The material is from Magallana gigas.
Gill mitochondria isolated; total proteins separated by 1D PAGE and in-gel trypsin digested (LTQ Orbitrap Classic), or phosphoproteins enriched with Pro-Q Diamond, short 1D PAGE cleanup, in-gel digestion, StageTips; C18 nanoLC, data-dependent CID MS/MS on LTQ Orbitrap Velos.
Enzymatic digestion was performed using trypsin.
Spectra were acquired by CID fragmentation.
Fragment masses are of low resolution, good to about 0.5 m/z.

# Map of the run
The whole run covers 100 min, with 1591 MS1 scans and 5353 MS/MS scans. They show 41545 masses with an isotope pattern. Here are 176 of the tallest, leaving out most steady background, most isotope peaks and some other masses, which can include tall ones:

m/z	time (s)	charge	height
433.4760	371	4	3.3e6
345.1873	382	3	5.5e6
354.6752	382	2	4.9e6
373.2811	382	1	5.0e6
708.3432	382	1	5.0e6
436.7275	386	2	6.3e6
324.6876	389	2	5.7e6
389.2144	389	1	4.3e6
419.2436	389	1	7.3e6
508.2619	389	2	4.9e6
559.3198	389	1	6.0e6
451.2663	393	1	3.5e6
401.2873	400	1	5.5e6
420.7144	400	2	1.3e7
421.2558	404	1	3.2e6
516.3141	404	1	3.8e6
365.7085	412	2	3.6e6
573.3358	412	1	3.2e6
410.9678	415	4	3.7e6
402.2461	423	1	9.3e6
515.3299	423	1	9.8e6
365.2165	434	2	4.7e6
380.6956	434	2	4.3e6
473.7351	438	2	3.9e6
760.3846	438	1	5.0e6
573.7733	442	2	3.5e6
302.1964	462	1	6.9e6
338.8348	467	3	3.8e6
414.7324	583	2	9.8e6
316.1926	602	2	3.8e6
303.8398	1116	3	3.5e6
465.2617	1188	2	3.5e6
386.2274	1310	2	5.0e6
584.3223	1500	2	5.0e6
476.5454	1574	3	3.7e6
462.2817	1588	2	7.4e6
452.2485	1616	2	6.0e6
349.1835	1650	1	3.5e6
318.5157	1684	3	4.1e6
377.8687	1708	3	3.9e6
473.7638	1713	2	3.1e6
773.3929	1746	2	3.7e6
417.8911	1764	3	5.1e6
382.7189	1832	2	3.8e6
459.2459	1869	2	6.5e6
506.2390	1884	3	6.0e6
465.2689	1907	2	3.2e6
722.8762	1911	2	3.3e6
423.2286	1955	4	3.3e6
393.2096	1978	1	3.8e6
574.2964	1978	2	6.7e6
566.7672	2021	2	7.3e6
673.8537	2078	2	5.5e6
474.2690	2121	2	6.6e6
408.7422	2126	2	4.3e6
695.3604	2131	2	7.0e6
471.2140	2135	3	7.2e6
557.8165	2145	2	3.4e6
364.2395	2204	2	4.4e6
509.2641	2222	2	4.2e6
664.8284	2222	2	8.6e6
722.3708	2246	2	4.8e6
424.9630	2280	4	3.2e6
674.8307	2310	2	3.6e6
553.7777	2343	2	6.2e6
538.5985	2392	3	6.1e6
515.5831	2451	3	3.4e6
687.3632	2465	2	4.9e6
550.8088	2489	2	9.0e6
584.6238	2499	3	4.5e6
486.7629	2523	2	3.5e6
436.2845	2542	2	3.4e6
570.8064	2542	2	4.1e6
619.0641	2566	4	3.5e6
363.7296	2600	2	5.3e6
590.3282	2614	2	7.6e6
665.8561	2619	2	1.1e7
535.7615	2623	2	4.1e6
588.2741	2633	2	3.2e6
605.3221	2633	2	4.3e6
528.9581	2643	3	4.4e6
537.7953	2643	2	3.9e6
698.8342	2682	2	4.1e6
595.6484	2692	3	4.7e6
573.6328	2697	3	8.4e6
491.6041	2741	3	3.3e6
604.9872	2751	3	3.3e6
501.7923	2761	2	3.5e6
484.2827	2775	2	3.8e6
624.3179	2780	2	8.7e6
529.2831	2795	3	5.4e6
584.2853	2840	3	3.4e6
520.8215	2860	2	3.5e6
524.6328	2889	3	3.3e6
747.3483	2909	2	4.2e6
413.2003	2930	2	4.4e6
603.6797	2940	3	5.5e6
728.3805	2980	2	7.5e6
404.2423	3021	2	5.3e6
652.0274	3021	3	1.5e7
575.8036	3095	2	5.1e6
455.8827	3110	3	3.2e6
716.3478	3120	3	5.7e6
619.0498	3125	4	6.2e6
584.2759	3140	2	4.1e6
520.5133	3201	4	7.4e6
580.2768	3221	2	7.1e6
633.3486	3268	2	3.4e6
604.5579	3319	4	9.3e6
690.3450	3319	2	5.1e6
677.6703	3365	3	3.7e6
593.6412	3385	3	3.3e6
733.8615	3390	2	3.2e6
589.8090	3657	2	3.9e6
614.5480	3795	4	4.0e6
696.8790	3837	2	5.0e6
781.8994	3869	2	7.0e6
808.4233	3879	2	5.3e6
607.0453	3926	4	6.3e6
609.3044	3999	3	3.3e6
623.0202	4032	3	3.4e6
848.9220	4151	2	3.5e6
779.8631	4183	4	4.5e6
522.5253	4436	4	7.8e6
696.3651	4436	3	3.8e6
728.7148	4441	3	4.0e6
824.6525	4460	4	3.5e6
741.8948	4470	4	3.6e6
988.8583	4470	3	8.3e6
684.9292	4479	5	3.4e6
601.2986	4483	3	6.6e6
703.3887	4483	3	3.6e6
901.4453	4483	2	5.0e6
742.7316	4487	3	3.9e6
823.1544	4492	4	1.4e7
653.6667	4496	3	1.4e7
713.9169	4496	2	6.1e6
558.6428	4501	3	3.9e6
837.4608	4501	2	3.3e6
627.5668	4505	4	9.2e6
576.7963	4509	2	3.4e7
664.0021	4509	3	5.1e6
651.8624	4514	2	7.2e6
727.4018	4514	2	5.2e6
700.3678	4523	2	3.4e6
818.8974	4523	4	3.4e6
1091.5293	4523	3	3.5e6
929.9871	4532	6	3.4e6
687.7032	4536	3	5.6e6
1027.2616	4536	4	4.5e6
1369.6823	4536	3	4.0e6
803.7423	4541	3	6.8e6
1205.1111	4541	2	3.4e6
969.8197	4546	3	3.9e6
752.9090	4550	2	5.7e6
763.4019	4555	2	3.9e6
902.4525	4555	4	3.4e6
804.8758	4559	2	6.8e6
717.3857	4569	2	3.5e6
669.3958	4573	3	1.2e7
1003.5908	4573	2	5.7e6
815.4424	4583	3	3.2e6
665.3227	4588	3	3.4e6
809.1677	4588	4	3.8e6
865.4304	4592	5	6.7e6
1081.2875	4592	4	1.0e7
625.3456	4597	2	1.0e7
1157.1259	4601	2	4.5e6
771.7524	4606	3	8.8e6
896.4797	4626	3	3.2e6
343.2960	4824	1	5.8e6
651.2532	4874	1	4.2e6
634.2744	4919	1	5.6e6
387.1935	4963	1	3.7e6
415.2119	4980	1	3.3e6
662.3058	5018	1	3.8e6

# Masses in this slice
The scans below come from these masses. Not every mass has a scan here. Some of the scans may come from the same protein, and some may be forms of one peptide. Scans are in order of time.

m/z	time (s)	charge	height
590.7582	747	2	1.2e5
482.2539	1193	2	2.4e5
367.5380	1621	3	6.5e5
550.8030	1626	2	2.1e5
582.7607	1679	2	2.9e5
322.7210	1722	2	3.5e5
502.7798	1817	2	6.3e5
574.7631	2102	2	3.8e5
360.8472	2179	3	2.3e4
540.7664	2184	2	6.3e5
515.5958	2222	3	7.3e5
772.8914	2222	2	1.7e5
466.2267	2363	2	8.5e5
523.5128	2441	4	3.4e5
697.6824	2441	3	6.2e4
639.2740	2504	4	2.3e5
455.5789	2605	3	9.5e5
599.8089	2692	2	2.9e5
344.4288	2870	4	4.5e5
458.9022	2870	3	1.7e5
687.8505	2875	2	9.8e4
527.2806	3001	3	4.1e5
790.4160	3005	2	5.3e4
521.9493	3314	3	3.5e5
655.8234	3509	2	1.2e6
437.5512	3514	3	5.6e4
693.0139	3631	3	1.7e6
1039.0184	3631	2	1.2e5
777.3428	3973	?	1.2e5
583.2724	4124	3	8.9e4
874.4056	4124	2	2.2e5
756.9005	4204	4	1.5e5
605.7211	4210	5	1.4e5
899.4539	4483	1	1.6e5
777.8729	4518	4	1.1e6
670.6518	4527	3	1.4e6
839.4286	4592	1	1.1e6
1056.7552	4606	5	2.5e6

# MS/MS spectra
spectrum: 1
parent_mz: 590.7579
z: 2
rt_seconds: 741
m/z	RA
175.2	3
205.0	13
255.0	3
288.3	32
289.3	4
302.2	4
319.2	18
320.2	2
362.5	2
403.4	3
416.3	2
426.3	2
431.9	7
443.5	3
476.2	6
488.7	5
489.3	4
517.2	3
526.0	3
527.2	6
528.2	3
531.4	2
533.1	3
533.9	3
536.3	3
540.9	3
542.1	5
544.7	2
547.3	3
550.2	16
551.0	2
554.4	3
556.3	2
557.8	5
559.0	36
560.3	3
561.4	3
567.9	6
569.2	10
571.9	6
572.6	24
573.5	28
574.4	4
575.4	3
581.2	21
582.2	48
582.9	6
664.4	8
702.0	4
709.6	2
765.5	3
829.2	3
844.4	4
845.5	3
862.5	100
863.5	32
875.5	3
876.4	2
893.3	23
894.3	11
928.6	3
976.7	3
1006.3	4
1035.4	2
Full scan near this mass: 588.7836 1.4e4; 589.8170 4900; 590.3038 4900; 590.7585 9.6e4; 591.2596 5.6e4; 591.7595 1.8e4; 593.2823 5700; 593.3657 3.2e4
Peak annotations: y7+ = 862.5, parent-H2O++ = 582.2, y2+ = 288.3, y7+ 13C = 863.5, b8+ = 893.3, b3+ = 319.2, y4+ = 550.2, b2+ = 205.0, b8+ 13C = 894.3, y5+ = 664.4, b9+ = 1006.3, b3-NH3+ = 302.2, y7-H2O+ = 844.4, y1+ = 175.2, y6+ = 765.5, y3+ = 403.4, b4+ = 416.3
Shortlist:
1. M(+15.99)GNPTNM(+15.99)DIR 99%

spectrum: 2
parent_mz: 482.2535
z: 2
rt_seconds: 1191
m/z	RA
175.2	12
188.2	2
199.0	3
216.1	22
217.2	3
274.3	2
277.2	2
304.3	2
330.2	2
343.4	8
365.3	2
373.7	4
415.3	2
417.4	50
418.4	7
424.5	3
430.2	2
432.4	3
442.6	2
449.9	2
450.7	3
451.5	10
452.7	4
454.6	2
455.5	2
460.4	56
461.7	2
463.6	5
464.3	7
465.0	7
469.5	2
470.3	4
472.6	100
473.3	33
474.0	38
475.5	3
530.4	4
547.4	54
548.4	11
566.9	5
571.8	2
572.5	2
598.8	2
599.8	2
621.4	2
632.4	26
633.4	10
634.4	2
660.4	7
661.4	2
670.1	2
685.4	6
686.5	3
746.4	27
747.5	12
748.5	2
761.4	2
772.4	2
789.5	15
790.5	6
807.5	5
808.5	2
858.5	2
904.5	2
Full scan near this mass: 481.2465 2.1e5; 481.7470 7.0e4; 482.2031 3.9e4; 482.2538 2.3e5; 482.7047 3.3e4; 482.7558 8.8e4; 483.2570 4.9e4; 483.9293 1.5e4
Peak annotations: b4+ = 547.4, y3+ = 417.4, a5+ = 632.4, b6+ = 789.5, y1+ = 175.2, b4+ 13C = 548.4, y3+ 13C = 418.4, y6+ = 807.5, b4-NH3+ = 530.4, b3+ = 432.4, b6-NH3+ = 772.4, y6+ 13C = 808.5
Shortlist:
1. RFQDIER 98%

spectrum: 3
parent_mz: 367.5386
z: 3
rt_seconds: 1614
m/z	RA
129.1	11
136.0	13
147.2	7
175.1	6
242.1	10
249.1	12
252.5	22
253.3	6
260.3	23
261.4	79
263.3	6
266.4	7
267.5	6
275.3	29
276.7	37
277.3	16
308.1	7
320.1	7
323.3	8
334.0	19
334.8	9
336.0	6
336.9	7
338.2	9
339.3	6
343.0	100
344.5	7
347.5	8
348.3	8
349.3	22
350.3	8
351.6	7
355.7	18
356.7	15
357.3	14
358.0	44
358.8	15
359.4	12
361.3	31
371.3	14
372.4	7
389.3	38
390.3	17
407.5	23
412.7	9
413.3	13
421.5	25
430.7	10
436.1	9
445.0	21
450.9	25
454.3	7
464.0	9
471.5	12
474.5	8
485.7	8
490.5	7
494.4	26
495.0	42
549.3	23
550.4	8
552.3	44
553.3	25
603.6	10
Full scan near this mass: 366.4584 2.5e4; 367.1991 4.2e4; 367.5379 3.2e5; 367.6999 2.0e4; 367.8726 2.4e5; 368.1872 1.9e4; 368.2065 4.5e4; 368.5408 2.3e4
Peak annotations: y4+ = 552.3, y5++ = 358.0, y3+ = 389.3, y4++ = 276.7, b5++ = 275.3, y8++ = 494.4, b7++ or y7-H2O++ = 421.5, b5+ = 549.3, y2+ = 260.3, y3-H2O+ = 371.3, Y immonium = 136.0, y1-H2O+ = 129.1, b2+ or y2-H2O+ = 242.1, b5+ 13C = 550.4, y1+ = 147.2
Shortlist:
1. IKGSYYEIK 99%

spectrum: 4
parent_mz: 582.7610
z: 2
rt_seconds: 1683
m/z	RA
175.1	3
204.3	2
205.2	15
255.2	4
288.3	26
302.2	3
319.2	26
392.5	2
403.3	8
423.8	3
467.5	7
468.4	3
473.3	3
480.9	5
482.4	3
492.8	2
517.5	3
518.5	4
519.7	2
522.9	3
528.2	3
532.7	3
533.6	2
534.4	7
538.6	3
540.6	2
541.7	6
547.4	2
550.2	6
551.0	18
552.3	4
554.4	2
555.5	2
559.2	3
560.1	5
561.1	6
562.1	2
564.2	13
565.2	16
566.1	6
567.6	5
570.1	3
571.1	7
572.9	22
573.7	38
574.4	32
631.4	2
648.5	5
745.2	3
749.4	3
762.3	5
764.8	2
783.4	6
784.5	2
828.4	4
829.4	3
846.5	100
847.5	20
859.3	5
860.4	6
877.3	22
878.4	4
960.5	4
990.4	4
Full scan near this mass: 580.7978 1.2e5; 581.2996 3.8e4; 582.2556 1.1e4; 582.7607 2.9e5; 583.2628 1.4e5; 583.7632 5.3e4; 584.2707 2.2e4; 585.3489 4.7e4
Compared with scan 1, the neutral mass is about 15.99 Da lighter. The peaks in common include scan 1's b2+, b3+, y2+ and y3+. Shifted by that mass: that scan's b8+ to 877.3, b9+ to 990.4, y4+ to 534.4, y6+ to 749.4, y7+ to 846.5.
Peak annotations: y7+ = 846.5, parent-H2O++ = 573.7, y2+ = 288.3, b3+ = 319.2, b8+ = 877.3, y7+ 13C = 847.5, b2+ = 205.2, y3+ = 403.3, y4+ = 534.4, b8-NH3+ = 860.4, b7+ = 762.3, b8-H2O+ = 859.3, y8+ = 960.5, b8+ 13C = 878.4, b9+ = 990.4, y7-H2O+ = 828.4, y6+ = 749.4, b7-NH3+ = 745.2
Shortlist:
1. M(+15.99)GNPTNMDIR 99%

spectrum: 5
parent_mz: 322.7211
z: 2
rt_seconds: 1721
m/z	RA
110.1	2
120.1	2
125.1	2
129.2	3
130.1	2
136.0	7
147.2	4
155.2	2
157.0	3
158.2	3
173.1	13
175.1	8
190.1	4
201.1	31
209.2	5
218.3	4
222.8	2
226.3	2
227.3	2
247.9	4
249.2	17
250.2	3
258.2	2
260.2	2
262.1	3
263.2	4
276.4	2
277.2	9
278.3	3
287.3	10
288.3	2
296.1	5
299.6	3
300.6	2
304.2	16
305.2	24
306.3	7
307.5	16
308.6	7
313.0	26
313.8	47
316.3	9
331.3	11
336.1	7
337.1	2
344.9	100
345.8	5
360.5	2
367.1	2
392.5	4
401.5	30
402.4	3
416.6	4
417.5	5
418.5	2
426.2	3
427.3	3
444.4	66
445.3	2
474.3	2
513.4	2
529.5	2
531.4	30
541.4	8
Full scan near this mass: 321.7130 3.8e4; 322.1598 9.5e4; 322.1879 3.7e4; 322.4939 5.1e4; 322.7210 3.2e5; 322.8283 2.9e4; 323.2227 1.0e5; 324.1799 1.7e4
Peak annotations: nothing assigned
Shortlist: not identified

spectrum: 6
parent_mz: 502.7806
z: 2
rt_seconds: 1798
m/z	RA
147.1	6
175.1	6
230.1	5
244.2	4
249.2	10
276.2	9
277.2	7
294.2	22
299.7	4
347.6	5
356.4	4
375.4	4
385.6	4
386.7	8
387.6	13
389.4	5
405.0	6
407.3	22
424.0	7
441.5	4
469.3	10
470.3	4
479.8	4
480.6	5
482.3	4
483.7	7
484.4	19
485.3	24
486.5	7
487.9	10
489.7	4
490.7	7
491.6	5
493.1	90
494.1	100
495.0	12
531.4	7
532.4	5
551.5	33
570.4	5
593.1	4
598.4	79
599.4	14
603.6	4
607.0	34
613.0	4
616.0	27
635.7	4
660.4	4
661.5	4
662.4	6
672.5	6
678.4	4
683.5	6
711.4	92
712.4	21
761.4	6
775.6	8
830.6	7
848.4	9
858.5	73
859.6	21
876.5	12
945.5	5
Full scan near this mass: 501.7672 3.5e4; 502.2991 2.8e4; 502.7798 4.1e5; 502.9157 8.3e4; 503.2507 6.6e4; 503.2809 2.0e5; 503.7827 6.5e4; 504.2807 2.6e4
Peak annotations: parent-H2O++ = 494.1, b6+ = 711.4, b5+ = 598.4, b7+ = 858.5, y2+ = 294.2, y3+ = 407.3, b7+ 13C = 859.6, b6+ 13C = 712.4, b5+ 13C = 599.4, b4+ = 469.3, y2-H2O+ = 276.2, y7+ = 848.4, y1+ = 147.1, y6+ = 761.4, y3-H2O+ = 389.4, b4+ 13C = 470.3, b2+ = 244.2
Shortlist:
1. RSPQELFK 99%

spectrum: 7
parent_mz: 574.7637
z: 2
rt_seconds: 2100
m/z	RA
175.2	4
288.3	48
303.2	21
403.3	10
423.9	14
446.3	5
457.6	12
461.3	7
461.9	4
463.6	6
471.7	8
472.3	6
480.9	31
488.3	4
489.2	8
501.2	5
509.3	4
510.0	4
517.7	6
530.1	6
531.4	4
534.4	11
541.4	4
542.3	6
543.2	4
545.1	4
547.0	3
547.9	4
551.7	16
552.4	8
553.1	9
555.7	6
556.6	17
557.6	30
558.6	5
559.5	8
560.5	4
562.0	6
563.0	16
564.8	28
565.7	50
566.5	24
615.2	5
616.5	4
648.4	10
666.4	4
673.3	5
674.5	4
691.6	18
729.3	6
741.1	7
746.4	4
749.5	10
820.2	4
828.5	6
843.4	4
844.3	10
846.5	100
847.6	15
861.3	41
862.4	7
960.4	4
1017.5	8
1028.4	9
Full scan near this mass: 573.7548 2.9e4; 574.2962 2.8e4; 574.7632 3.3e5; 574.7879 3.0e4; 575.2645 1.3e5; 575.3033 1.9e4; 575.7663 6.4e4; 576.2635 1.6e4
Compared with scan 4, this peptide measures about 15.99 Da lighter. Recurring here: scan 4's y2+, y3+, y4+, y6+ and y7+. Moved by the same mass: that scan's b3+ to 303.2, b7+ to 746.4, b8+ to 861.3.
Peak annotations: y7+ = 846.5, parent-H2O++ = 565.7, y2+ = 288.3, b8+ = 861.3, y8++ = 480.9, b3+ = 303.2, y7+ 13C = 847.6, y7++ = 423.9, y4+ = 534.4, y3+ = 403.3, y6+ = 749.5, y5+ = 648.4, b8-NH3+ = 844.3, y9+ = 1017.5, b8+ 13C = 862.4, b7-NH3+ = 729.3, y7-H2O+ = 828.5, b6+ = 615.2, b8-H2O+ = 843.4, y1+ = 175.2, y9++ = 509.3, b7+ = 746.4
Shortlist:
1. MGNPTNMDIR 99%

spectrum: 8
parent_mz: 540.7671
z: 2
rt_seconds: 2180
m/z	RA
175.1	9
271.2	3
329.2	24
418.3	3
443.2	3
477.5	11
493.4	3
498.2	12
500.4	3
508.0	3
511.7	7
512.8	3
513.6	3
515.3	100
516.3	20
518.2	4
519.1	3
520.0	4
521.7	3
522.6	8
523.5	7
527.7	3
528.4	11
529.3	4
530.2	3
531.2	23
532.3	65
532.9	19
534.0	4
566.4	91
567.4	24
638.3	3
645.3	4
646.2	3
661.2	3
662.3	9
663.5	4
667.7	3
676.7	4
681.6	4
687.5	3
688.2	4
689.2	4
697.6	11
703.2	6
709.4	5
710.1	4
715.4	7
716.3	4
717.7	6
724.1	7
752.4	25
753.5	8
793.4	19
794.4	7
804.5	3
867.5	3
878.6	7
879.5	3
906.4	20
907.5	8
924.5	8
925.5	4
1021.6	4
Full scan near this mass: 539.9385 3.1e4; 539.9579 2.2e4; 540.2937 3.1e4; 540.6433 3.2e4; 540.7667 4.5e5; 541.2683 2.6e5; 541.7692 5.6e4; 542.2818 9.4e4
Peak annotations: b5+ = 515.3, y4+ = 566.4, y6+ = 752.4, y4+ 13C = 567.4, b3+ = 329.2, b5+ 13C = 516.3, b8+ = 906.4, b7+ = 793.4, b5-NH3+ = 498.2, b6+ = 662.3, y1+ = 175.1, y6+ 13C = 753.5, y8+ = 924.5, b7+ 13C = 794.4, b6+ 13C = 663.5, y8+ 13C = 925.5, b6-NH3+ = 645.3, y7+ = 867.5, y2-NH3+ = 271.2
Shortlist:
1. RGDADFMIR 99%

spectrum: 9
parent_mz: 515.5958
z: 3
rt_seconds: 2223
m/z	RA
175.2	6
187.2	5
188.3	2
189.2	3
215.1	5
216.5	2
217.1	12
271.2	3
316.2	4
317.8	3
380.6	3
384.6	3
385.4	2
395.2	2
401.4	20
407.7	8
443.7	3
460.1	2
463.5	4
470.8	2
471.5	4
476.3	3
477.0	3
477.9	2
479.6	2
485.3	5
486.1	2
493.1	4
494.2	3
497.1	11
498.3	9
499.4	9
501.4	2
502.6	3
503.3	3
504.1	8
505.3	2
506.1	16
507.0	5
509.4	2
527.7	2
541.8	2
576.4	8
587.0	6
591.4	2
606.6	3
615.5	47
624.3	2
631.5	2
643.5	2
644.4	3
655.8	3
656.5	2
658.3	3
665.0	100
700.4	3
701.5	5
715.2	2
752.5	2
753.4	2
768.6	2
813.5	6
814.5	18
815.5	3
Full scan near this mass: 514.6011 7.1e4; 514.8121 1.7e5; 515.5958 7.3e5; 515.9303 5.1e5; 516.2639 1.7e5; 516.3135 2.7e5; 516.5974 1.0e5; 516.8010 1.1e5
Peak annotations: y12++ = 665.0, y11++ = 615.5, b2+ = 217.1, b5+ = 504.1, y5+ = 576.4, y10++ = 587.0, b9++ = 485.3, b3+ = 316.2, a2+ = 189.2, y8++ = 470.8, b10++ = 541.8, b5+ 13C = 505.3
Shortlist:
1. SEVGMTHNILTNTK 99%

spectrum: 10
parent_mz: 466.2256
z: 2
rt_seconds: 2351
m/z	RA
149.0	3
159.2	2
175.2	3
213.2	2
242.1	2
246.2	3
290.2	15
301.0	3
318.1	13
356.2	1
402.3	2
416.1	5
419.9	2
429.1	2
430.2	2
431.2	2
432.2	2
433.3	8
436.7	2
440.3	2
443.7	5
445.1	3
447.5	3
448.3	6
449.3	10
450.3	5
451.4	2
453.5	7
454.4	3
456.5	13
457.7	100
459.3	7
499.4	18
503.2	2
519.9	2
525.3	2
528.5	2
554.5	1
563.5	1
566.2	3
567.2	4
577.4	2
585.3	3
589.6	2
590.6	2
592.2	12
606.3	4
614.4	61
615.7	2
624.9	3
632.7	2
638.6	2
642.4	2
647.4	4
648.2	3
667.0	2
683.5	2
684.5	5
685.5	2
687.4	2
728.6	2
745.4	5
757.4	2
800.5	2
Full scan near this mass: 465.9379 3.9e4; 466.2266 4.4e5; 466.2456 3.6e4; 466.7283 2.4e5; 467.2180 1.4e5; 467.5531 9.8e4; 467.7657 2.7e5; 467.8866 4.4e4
Peak annotations: y5+ = 614.4, y4+ = 499.4, a2+ = 290.2, b2+ = 318.1, b3+ = 433.3, y6+ = 745.4, y1+ = 175.2, b6+ = 757.4
Shortlist:
1. WMDPVQR 95%

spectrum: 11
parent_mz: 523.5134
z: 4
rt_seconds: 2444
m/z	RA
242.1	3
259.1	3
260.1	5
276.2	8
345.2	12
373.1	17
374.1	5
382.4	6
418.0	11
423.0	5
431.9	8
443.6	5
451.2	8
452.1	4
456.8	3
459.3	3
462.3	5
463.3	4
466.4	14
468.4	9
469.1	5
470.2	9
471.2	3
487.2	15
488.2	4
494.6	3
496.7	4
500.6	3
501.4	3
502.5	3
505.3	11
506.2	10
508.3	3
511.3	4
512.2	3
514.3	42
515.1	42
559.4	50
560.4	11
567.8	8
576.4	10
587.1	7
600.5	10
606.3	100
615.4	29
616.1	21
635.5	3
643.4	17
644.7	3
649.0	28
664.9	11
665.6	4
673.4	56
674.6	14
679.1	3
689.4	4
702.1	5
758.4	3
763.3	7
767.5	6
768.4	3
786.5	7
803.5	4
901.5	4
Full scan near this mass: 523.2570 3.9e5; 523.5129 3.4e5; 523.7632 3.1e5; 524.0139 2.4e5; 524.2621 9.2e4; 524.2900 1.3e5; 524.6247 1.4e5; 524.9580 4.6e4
Against scan 9, this peptide measures about 546.26 Da heavier. Recurring here: that scan's y12++. Moved by the same mass, divided by the ion's charge: that scan's b2+ to 763.3 (b6+ here), b9++ to 758.4 (b13++ here).
Peak annotations: y5-NH3+ = 559.4, y11++ or b16+++ = 615.4, y17+++ or b17+++ = 649.0, b3-H2O+ = 373.1, y3-NH3+ or y6++ = 345.2, y12++ = 664.9, y5-NH3+ 13C = 560.4, y5+ or b10++ = 576.4, b12+++ = 468.4, b2+ = 276.2, b6+ = 763.3, y6+ = 689.4, b8-H2O+ = 901.5, y7+ = 803.5, b13++ = 758.4, b2-NH3+ = 259.1
Shortlist:
1. FQDRSEVGMTHNILTNTK 99%

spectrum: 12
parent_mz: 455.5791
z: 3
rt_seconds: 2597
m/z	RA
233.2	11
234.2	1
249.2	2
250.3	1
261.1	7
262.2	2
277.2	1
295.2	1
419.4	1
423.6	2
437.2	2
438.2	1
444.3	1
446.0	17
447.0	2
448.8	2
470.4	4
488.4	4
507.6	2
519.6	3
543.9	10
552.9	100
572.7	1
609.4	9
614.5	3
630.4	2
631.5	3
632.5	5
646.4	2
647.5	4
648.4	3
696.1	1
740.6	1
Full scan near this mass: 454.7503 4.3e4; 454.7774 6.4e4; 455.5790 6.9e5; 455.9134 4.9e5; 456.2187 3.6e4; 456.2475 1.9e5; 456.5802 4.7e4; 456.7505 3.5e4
Peak annotations: y9++ = 552.9, a2+ = 233.2, y9-H2O++ = 543.9, y10++ = 609.4, b2+ = 261.1, y4+ = 470.4
Shortlist:
1. FIEETFKPPTR 80%

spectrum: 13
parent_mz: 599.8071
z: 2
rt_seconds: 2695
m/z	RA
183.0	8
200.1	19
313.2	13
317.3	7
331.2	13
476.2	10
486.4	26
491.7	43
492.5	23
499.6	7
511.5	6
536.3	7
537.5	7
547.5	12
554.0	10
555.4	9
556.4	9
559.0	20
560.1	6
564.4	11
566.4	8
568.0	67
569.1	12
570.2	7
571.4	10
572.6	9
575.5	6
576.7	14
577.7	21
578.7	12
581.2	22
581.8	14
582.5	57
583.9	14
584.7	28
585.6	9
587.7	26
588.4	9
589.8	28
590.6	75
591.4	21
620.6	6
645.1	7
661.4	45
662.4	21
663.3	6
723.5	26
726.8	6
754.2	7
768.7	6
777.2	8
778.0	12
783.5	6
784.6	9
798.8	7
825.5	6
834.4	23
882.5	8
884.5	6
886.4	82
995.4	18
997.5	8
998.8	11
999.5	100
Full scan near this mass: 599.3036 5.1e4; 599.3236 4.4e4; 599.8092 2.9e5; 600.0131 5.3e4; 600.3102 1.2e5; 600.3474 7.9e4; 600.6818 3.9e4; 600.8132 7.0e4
Peak annotations: y8+ = 999.5, y7+ = 886.4, parent-H2O++ = 590.6, y6+ = 723.5, b2+ = 200.1, b8+ = 995.4, b3+ = 313.2, y9++ = 564.4, b4+ = 476.2, b2-NH3+ = 183.0, b7+ = 882.5, b6+ = 754.2, y3+ = 317.3
Shortlist:
1. AQLYDYQIGK 99%

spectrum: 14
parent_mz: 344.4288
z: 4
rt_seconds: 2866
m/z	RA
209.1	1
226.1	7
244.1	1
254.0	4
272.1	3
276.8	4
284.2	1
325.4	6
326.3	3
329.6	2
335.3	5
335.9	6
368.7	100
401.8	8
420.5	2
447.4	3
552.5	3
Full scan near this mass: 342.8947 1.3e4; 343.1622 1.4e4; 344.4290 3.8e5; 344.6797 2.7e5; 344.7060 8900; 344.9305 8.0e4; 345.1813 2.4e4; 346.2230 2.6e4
Peak annotations: y8+++ = 368.7, y9+++ = 401.8, y8++ = 552.5, b3+ = 272.1
Shortlist:
1. DGVPYRDFLHR 90%

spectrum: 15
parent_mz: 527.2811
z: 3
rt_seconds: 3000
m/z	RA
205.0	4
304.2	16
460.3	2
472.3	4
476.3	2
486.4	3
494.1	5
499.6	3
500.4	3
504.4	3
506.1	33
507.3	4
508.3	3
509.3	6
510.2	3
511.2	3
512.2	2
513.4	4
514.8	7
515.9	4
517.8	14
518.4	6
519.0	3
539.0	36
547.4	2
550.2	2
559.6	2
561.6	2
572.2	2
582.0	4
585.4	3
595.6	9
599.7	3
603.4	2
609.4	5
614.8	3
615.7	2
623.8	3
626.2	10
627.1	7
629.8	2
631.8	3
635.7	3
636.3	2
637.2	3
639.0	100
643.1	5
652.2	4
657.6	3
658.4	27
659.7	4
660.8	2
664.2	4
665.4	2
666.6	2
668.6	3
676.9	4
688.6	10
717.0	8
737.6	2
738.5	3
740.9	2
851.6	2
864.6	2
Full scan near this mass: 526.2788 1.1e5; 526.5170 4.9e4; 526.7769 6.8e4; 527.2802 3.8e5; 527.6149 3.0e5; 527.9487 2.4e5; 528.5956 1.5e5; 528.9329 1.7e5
Peak annotations: y11++ = 639.0, y9++ = 539.0, b3+ = 304.2, y12++ = 688.6, y10++ = 595.6, y5+ = 609.4, y4+ = 472.3, b2+ = 205.0, b5+ = 504.4, y6+ = 738.5, y7+ = 851.6
Shortlist:
1. M(+15.99)GVSLPQIEHPLSR 99%

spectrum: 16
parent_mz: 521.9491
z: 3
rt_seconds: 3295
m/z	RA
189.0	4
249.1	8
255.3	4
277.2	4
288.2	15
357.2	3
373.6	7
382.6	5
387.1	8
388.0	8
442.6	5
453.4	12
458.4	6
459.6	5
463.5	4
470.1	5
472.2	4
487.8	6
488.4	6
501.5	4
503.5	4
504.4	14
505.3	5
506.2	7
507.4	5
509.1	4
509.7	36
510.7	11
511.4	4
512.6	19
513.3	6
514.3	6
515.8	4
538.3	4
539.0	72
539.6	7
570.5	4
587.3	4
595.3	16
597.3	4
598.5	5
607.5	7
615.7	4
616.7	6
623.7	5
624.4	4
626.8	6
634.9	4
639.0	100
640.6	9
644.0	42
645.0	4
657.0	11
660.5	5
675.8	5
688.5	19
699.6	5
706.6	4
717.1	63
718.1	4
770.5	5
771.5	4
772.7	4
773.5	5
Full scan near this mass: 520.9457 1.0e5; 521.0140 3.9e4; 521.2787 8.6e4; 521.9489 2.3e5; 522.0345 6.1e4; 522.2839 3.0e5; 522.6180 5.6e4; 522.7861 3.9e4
Relative to scan 15, the neutral mass is about 16.00 Da lighter. Recurring here: that scan's y4+, y9++, y11++ and y12++. Shifted by that mass: scan 15's b2+ to 189.0, b3+ to 288.2.
Peak annotations: y11++ = 639.0, y9++ = 539.0, y13++ = 717.1, y12++ = 688.5, b11++ or y10++ = 595.3, b3+ = 288.2, y12-H2O+++ = 453.4, b2+ = 189.0, y4+ = 472.2
Shortlist:
1. MGVSLPQIEHPLSR 90%

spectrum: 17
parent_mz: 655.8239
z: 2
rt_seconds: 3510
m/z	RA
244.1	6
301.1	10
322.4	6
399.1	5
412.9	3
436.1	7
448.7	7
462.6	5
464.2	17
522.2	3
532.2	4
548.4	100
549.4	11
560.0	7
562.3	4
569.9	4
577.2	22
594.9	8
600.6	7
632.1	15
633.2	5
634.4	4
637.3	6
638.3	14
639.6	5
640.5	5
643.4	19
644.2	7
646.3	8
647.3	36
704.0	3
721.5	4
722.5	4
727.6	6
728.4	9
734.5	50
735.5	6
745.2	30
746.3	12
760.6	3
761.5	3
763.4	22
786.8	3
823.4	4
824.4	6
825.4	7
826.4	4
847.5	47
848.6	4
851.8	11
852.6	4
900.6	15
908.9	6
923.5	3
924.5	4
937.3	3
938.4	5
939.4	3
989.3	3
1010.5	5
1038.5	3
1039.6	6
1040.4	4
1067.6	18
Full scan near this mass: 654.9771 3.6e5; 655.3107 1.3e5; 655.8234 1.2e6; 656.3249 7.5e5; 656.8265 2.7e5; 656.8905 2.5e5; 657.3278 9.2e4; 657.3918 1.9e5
Peak annotations: y4+ = 548.4, y6+ = 734.5, y7+ = 847.5, b7+ = 763.4, b5+ = 577.2, y9+ = 1067.6, b4+ = 464.2, y4+ 13C = 549.4, b3+ = 301.1, b6-H2O+ = 646.3, a4+ = 436.1, b2+ = 244.1, y8+ = 1010.5, y7+ 13C = 848.6
Shortlist:
1. NEGYLSVPEFR 99%

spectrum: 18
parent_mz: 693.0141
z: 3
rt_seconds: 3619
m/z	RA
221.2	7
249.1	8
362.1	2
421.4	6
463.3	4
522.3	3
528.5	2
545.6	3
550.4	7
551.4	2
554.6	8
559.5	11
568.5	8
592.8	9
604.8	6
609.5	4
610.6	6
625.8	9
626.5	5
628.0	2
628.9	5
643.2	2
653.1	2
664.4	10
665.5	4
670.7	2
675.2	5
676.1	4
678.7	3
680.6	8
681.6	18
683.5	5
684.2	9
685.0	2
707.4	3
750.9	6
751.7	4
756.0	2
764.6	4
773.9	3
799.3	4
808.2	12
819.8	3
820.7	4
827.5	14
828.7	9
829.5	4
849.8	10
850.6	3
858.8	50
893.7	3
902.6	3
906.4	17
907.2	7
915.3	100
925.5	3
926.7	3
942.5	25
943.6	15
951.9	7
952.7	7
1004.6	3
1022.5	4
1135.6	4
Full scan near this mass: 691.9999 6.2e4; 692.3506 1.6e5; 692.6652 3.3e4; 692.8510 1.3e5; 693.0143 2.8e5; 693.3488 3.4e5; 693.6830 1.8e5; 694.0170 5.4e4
Peak annotations: y15++ = 915.3, y14++ = 858.8, y7+ = 942.5, y7+ 13C = 943.6, y6+ = 827.5, y13++ = 808.2, b10-H2O++ = 559.5, y5+ = 664.4, y6+ 13C = 828.7, b11++ = 625.8, b10++ = 568.5, b2+ = 249.1, a2+ = 221.2, y4+ = 550.4, y12++ = 750.9, y3+ = 421.4, b9+ = 1022.5, y5+ 13C = 665.5, b13++ = 764.6, b4+ = 463.3, b10+ = 1135.6, b15++ = 902.6, b12++ = 707.4, b9-H2O+ = 1004.6, y4+ 13C = 551.4, y8++ = 528.5
Shortlist:
1. TFITNTDKTLDYNEFVR 99%

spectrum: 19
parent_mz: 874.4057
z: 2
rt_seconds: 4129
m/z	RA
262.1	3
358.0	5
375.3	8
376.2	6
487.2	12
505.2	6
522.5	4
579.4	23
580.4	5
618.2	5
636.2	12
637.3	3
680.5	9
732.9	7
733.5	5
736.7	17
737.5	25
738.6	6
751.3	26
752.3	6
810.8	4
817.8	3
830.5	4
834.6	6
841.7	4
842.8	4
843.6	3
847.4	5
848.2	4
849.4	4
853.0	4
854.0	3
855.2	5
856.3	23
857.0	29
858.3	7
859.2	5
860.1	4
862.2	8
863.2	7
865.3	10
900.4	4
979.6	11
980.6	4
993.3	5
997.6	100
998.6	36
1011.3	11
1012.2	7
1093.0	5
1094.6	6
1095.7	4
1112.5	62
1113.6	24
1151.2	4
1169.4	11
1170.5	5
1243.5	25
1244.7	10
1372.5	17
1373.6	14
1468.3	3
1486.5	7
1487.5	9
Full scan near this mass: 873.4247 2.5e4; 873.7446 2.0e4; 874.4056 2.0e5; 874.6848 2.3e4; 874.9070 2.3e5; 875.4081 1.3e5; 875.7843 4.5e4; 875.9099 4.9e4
Peak annotations: y9+ = 997.6, y10+ = 1112.5, y9+ 13C = 998.6, b6+ = 751.3, y7+ = 737.5, y11+ = 1243.5, y10+ 13C = 1113.6, y5+ = 579.4, y12+ = 1372.5, y13++ = 736.7, b5+ = 636.2, b4-H2O+ = 487.2, b8+ = 1011.3, b10+ = 1169.4, y11+ 13C = 1244.7, parent-H2O++ = 865.3, y6+ = 680.5, y3+ = 375.3, b13+ = 1486.5, b8+ 13C = 1012.2, y10-H2O+ = 1094.6, b6+ 13C = 752.3, y7+ 13C = 738.6, b10+ 13C = 1170.5, b8-H2O+ = 993.3, y5+ 13C = 580.4, b5-H2O+ = 618.2, y4+ = 522.5, y8+ = 900.4, y10-H2O+ 13C = 1095.7, b7-H2O+ = 830.5, b5+ 13C = 637.3, y2+ = 262.1
Shortlist:
1. EFVEMDPYGTGFISR 99%

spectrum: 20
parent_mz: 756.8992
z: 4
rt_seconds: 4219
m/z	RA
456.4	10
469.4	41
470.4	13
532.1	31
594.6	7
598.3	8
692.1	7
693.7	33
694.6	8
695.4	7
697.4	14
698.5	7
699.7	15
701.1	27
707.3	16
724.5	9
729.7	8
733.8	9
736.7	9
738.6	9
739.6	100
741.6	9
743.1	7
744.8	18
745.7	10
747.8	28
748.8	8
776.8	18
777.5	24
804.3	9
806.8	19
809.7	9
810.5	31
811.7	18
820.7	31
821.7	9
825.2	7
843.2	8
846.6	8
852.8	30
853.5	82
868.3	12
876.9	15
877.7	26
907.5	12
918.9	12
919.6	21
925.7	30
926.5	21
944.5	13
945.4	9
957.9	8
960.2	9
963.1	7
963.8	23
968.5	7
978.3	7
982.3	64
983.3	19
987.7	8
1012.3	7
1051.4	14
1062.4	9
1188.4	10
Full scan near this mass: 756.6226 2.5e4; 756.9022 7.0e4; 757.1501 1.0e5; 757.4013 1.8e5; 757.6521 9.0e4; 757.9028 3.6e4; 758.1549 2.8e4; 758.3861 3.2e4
Peak annotations: b18++ = 982.3, y4+ = 469.4, y12++ = 693.7, b15++ = 820.7, y7+ = 810.5, y9++ = 532.1, y8+ or b17++ = 925.7, y14++ = 806.8, b13++ = 707.3, b16++ = 876.9, b10+ = 1051.4, y6+ = 697.4, y25+++ = 944.5, y4+ 13C = 470.4, y8-H2O+ = 907.5, b16-H2O++ or y23+++ = 868.3, y5+ = 598.3, y17++ = 987.7, y6+ 13C = 698.5
Shortlist:
1. HGNNMLSLLAHPQPELPIHDIVEPPQK 99%

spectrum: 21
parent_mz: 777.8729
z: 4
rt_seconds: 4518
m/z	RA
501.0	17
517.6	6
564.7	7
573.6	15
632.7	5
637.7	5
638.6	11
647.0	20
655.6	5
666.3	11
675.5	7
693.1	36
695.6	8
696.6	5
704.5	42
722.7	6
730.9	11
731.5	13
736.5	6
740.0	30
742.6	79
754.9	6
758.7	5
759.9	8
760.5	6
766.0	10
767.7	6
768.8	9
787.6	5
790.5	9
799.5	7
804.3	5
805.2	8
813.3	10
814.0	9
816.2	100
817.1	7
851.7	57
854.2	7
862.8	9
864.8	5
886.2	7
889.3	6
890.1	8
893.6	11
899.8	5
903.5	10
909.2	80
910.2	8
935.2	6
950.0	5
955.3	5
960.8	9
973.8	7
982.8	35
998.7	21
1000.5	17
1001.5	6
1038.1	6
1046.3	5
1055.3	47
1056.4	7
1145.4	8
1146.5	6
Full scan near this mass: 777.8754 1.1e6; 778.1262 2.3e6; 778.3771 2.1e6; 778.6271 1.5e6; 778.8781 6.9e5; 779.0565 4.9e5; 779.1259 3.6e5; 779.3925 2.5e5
Peak annotations: y14++ = 816.2, y16++ = 909.2, y13++ = 742.6, y15++ = 851.7, b17++ = 1055.3, b11++ = 704.5, y12++ = 693.1, y17++ = 982.8, b12++ = 740.0, b16++ = 998.7, b10++ = 647.0, y9+ = 1000.5, y9++ = 501.0, b9++ = 573.6, b16+++ = 666.3, b22+++ = 893.6, b13++ = 813.3, y8+ = 903.5, y7+ = 790.5, b14++ = 862.8, b9+ = 1145.4, y6+ = 675.5, b9+ 13C = 1146.5, y9+ 13C = 1001.5, b6+ = 787.6
Shortlist:
1. FNFHLQDDQFDAFVDRLPLDEDGNIK 99%

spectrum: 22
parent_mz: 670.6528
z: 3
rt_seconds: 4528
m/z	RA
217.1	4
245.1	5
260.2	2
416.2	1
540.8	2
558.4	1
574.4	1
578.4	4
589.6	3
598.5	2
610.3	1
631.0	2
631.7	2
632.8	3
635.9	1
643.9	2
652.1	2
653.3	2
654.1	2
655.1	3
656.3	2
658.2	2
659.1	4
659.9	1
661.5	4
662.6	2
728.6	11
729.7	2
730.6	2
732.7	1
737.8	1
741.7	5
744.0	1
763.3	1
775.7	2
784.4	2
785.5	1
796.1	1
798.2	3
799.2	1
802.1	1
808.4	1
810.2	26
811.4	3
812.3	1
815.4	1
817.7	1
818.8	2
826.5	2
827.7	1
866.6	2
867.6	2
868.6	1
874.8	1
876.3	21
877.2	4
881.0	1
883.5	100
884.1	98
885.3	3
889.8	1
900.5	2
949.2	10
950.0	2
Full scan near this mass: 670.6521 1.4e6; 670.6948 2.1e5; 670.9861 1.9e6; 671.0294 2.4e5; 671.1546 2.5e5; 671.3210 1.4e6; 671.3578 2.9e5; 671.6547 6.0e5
Peak annotations: y13++ = 883.5, y12++ = 810.2, y11++ = 728.6, y14++ = 949.2, b2+ = 245.1, a2+ = 217.1, y8++ = 540.8
Shortlist:
1. LMFYMEDTEFEKLWK 99%

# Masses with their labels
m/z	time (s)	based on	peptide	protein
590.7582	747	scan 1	M(+15.99)GNPTNM(+15.99)DIR	EF-hand calcium-binding domain-containing protein 6 (K1PYF0)
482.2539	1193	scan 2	RFQDIER	EF-hand calcium-binding domain-containing protein 6 (K1PYF0)
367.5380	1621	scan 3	IKGSYYEIK	EF-hand calcium-binding domain-containing protein 6 (K1PYF0)
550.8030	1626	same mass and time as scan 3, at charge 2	IKGSYYEIK	EF-hand calcium-binding domain-containing protein 6 (K1PYF0)
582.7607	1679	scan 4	M(+15.99)GNPTNMDIR	EF-hand calcium-binding domain-containing protein 6 (K1PYF0)
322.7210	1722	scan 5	unknown	-
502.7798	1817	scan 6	RSPQELFK	EF-hand calcium-binding domain-containing protein 6 (K1PYF0)
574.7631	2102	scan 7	MGNPTNMDIR	EF-hand calcium-binding domain-containing protein 6 (K1PYF0)
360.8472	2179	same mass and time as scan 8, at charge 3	RGDADFMIR	EF-hand calcium-binding domain-containing protein 6 (K1PYF0)
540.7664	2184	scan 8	RGDADFMIR	EF-hand calcium-binding domain-containing protein 6 (K1PYF0)
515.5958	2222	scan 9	SEVGMTHNILTNTK	EF-hand calcium-binding domain-containing protein 6 (K1PYF0)
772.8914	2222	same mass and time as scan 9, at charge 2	SEVGMTHNILTNTK	EF-hand calcium-binding domain-containing protein 6 (K1PYF0)
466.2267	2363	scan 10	WMDPVQR	EF-hand calcium-binding domain-containing protein 6 (K1PYF0)
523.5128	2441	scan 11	FQDRSEVGMTHNILTNTK	EF-hand calcium-binding domain-containing protein 6 (K1PYF0)
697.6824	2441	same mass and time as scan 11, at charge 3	FQDRSEVGMTHNILTNTK	EF-hand calcium-binding domain-containing protein 6 (K1PYF0)
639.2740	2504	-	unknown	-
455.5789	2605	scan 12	FIEETFKPPTR (uncertain)	EF-hand calcium-binding domain-containing protein 6 (K1PYF0), if the peptide is right
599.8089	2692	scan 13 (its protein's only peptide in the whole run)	AQLYDYQIGK	Myosin-I heavy chain (A0A8W8N7M1) (rests on one peptide)
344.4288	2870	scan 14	DGVPYRDFLHR	EF-hand calcium-binding domain-containing protein 6 (K1PYF0)
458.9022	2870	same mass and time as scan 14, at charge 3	DGVPYRDFLHR	EF-hand calcium-binding domain-containing protein 6 (K1PYF0)
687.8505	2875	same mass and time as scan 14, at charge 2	DGVPYRDFLHR	EF-hand calcium-binding domain-containing protein 6 (K1PYF0)
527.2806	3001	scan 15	M(+15.99)GVSLPQIEHPLSR	EF-hand calcium-binding domain-containing protein 6 (K1PYF0)
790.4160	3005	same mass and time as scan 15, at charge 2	M(+15.99)GVSLPQIEHPLSR	EF-hand calcium-binding domain-containing protein 6 (K1PYF0)
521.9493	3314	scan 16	MGVSLPQIEHPLSR	EF-hand calcium-binding domain-containing protein 6 (K1PYF0)
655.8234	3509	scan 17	NEGYLSVPEFR	EF-hand calcium-binding domain-containing protein 6 (K1PYF0)
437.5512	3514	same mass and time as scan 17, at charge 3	NEGYLSVPEFR	EF-hand calcium-binding domain-containing protein 6 (K1PYF0)
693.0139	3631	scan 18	TFITNTDKTLDYNEFVR	EF-hand calcium-binding domain-containing protein 6 (K1PYF0)
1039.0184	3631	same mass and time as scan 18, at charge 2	TFITNTDKTLDYNEFVR	EF-hand calcium-binding domain-containing protein 6 (K1PYF0)
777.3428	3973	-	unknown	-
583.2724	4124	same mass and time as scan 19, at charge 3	EFVEMDPYGTGFISR	EF-hand calcium-binding domain-containing protein 6 (K1PYF0)
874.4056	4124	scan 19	EFVEMDPYGTGFISR	EF-hand calcium-binding domain-containing protein 6 (K1PYF0)
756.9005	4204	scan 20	HGNNMLSLLAHPQPELPIHDIVEPPQK	EF-hand calcium-binding domain-containing protein 6 (K1PYF0)
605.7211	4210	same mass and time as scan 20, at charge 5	HGNNMLSLLAHPQPELPIHDIVEPPQK	EF-hand calcium-binding domain-containing protein 6 (K1PYF0)
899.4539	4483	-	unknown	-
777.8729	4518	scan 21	FNFHLQDDQFDAFVDRLPLDEDGNIK	EF-hand calcium-binding domain-containing protein 6 (K1PYF0)
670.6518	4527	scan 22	LMFYMEDTEFEKLWK	EF-hand calcium-binding domain-containing protein 6 (K1PYF0)
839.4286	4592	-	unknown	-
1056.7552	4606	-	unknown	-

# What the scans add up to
- Scans 1, 2, 3, 4, 6, 7, 8, 9, 10, 11, 14, 15, 16, 17, 18, 19, 20, 21 and 22: 16 peptides of EF-hand calcium-binding domain-containing protein 6 (CGI_10014601, K1PYF0, Magallana gigas). These scans cover residues 16-39, 157-165, 237-243, 298-312, 451-479, 545-570, 636-643, 652-658, 700-716, 737-745, 774-788, 840-866 and 897-907 of its 958 residues. Scan 12 may belong here too.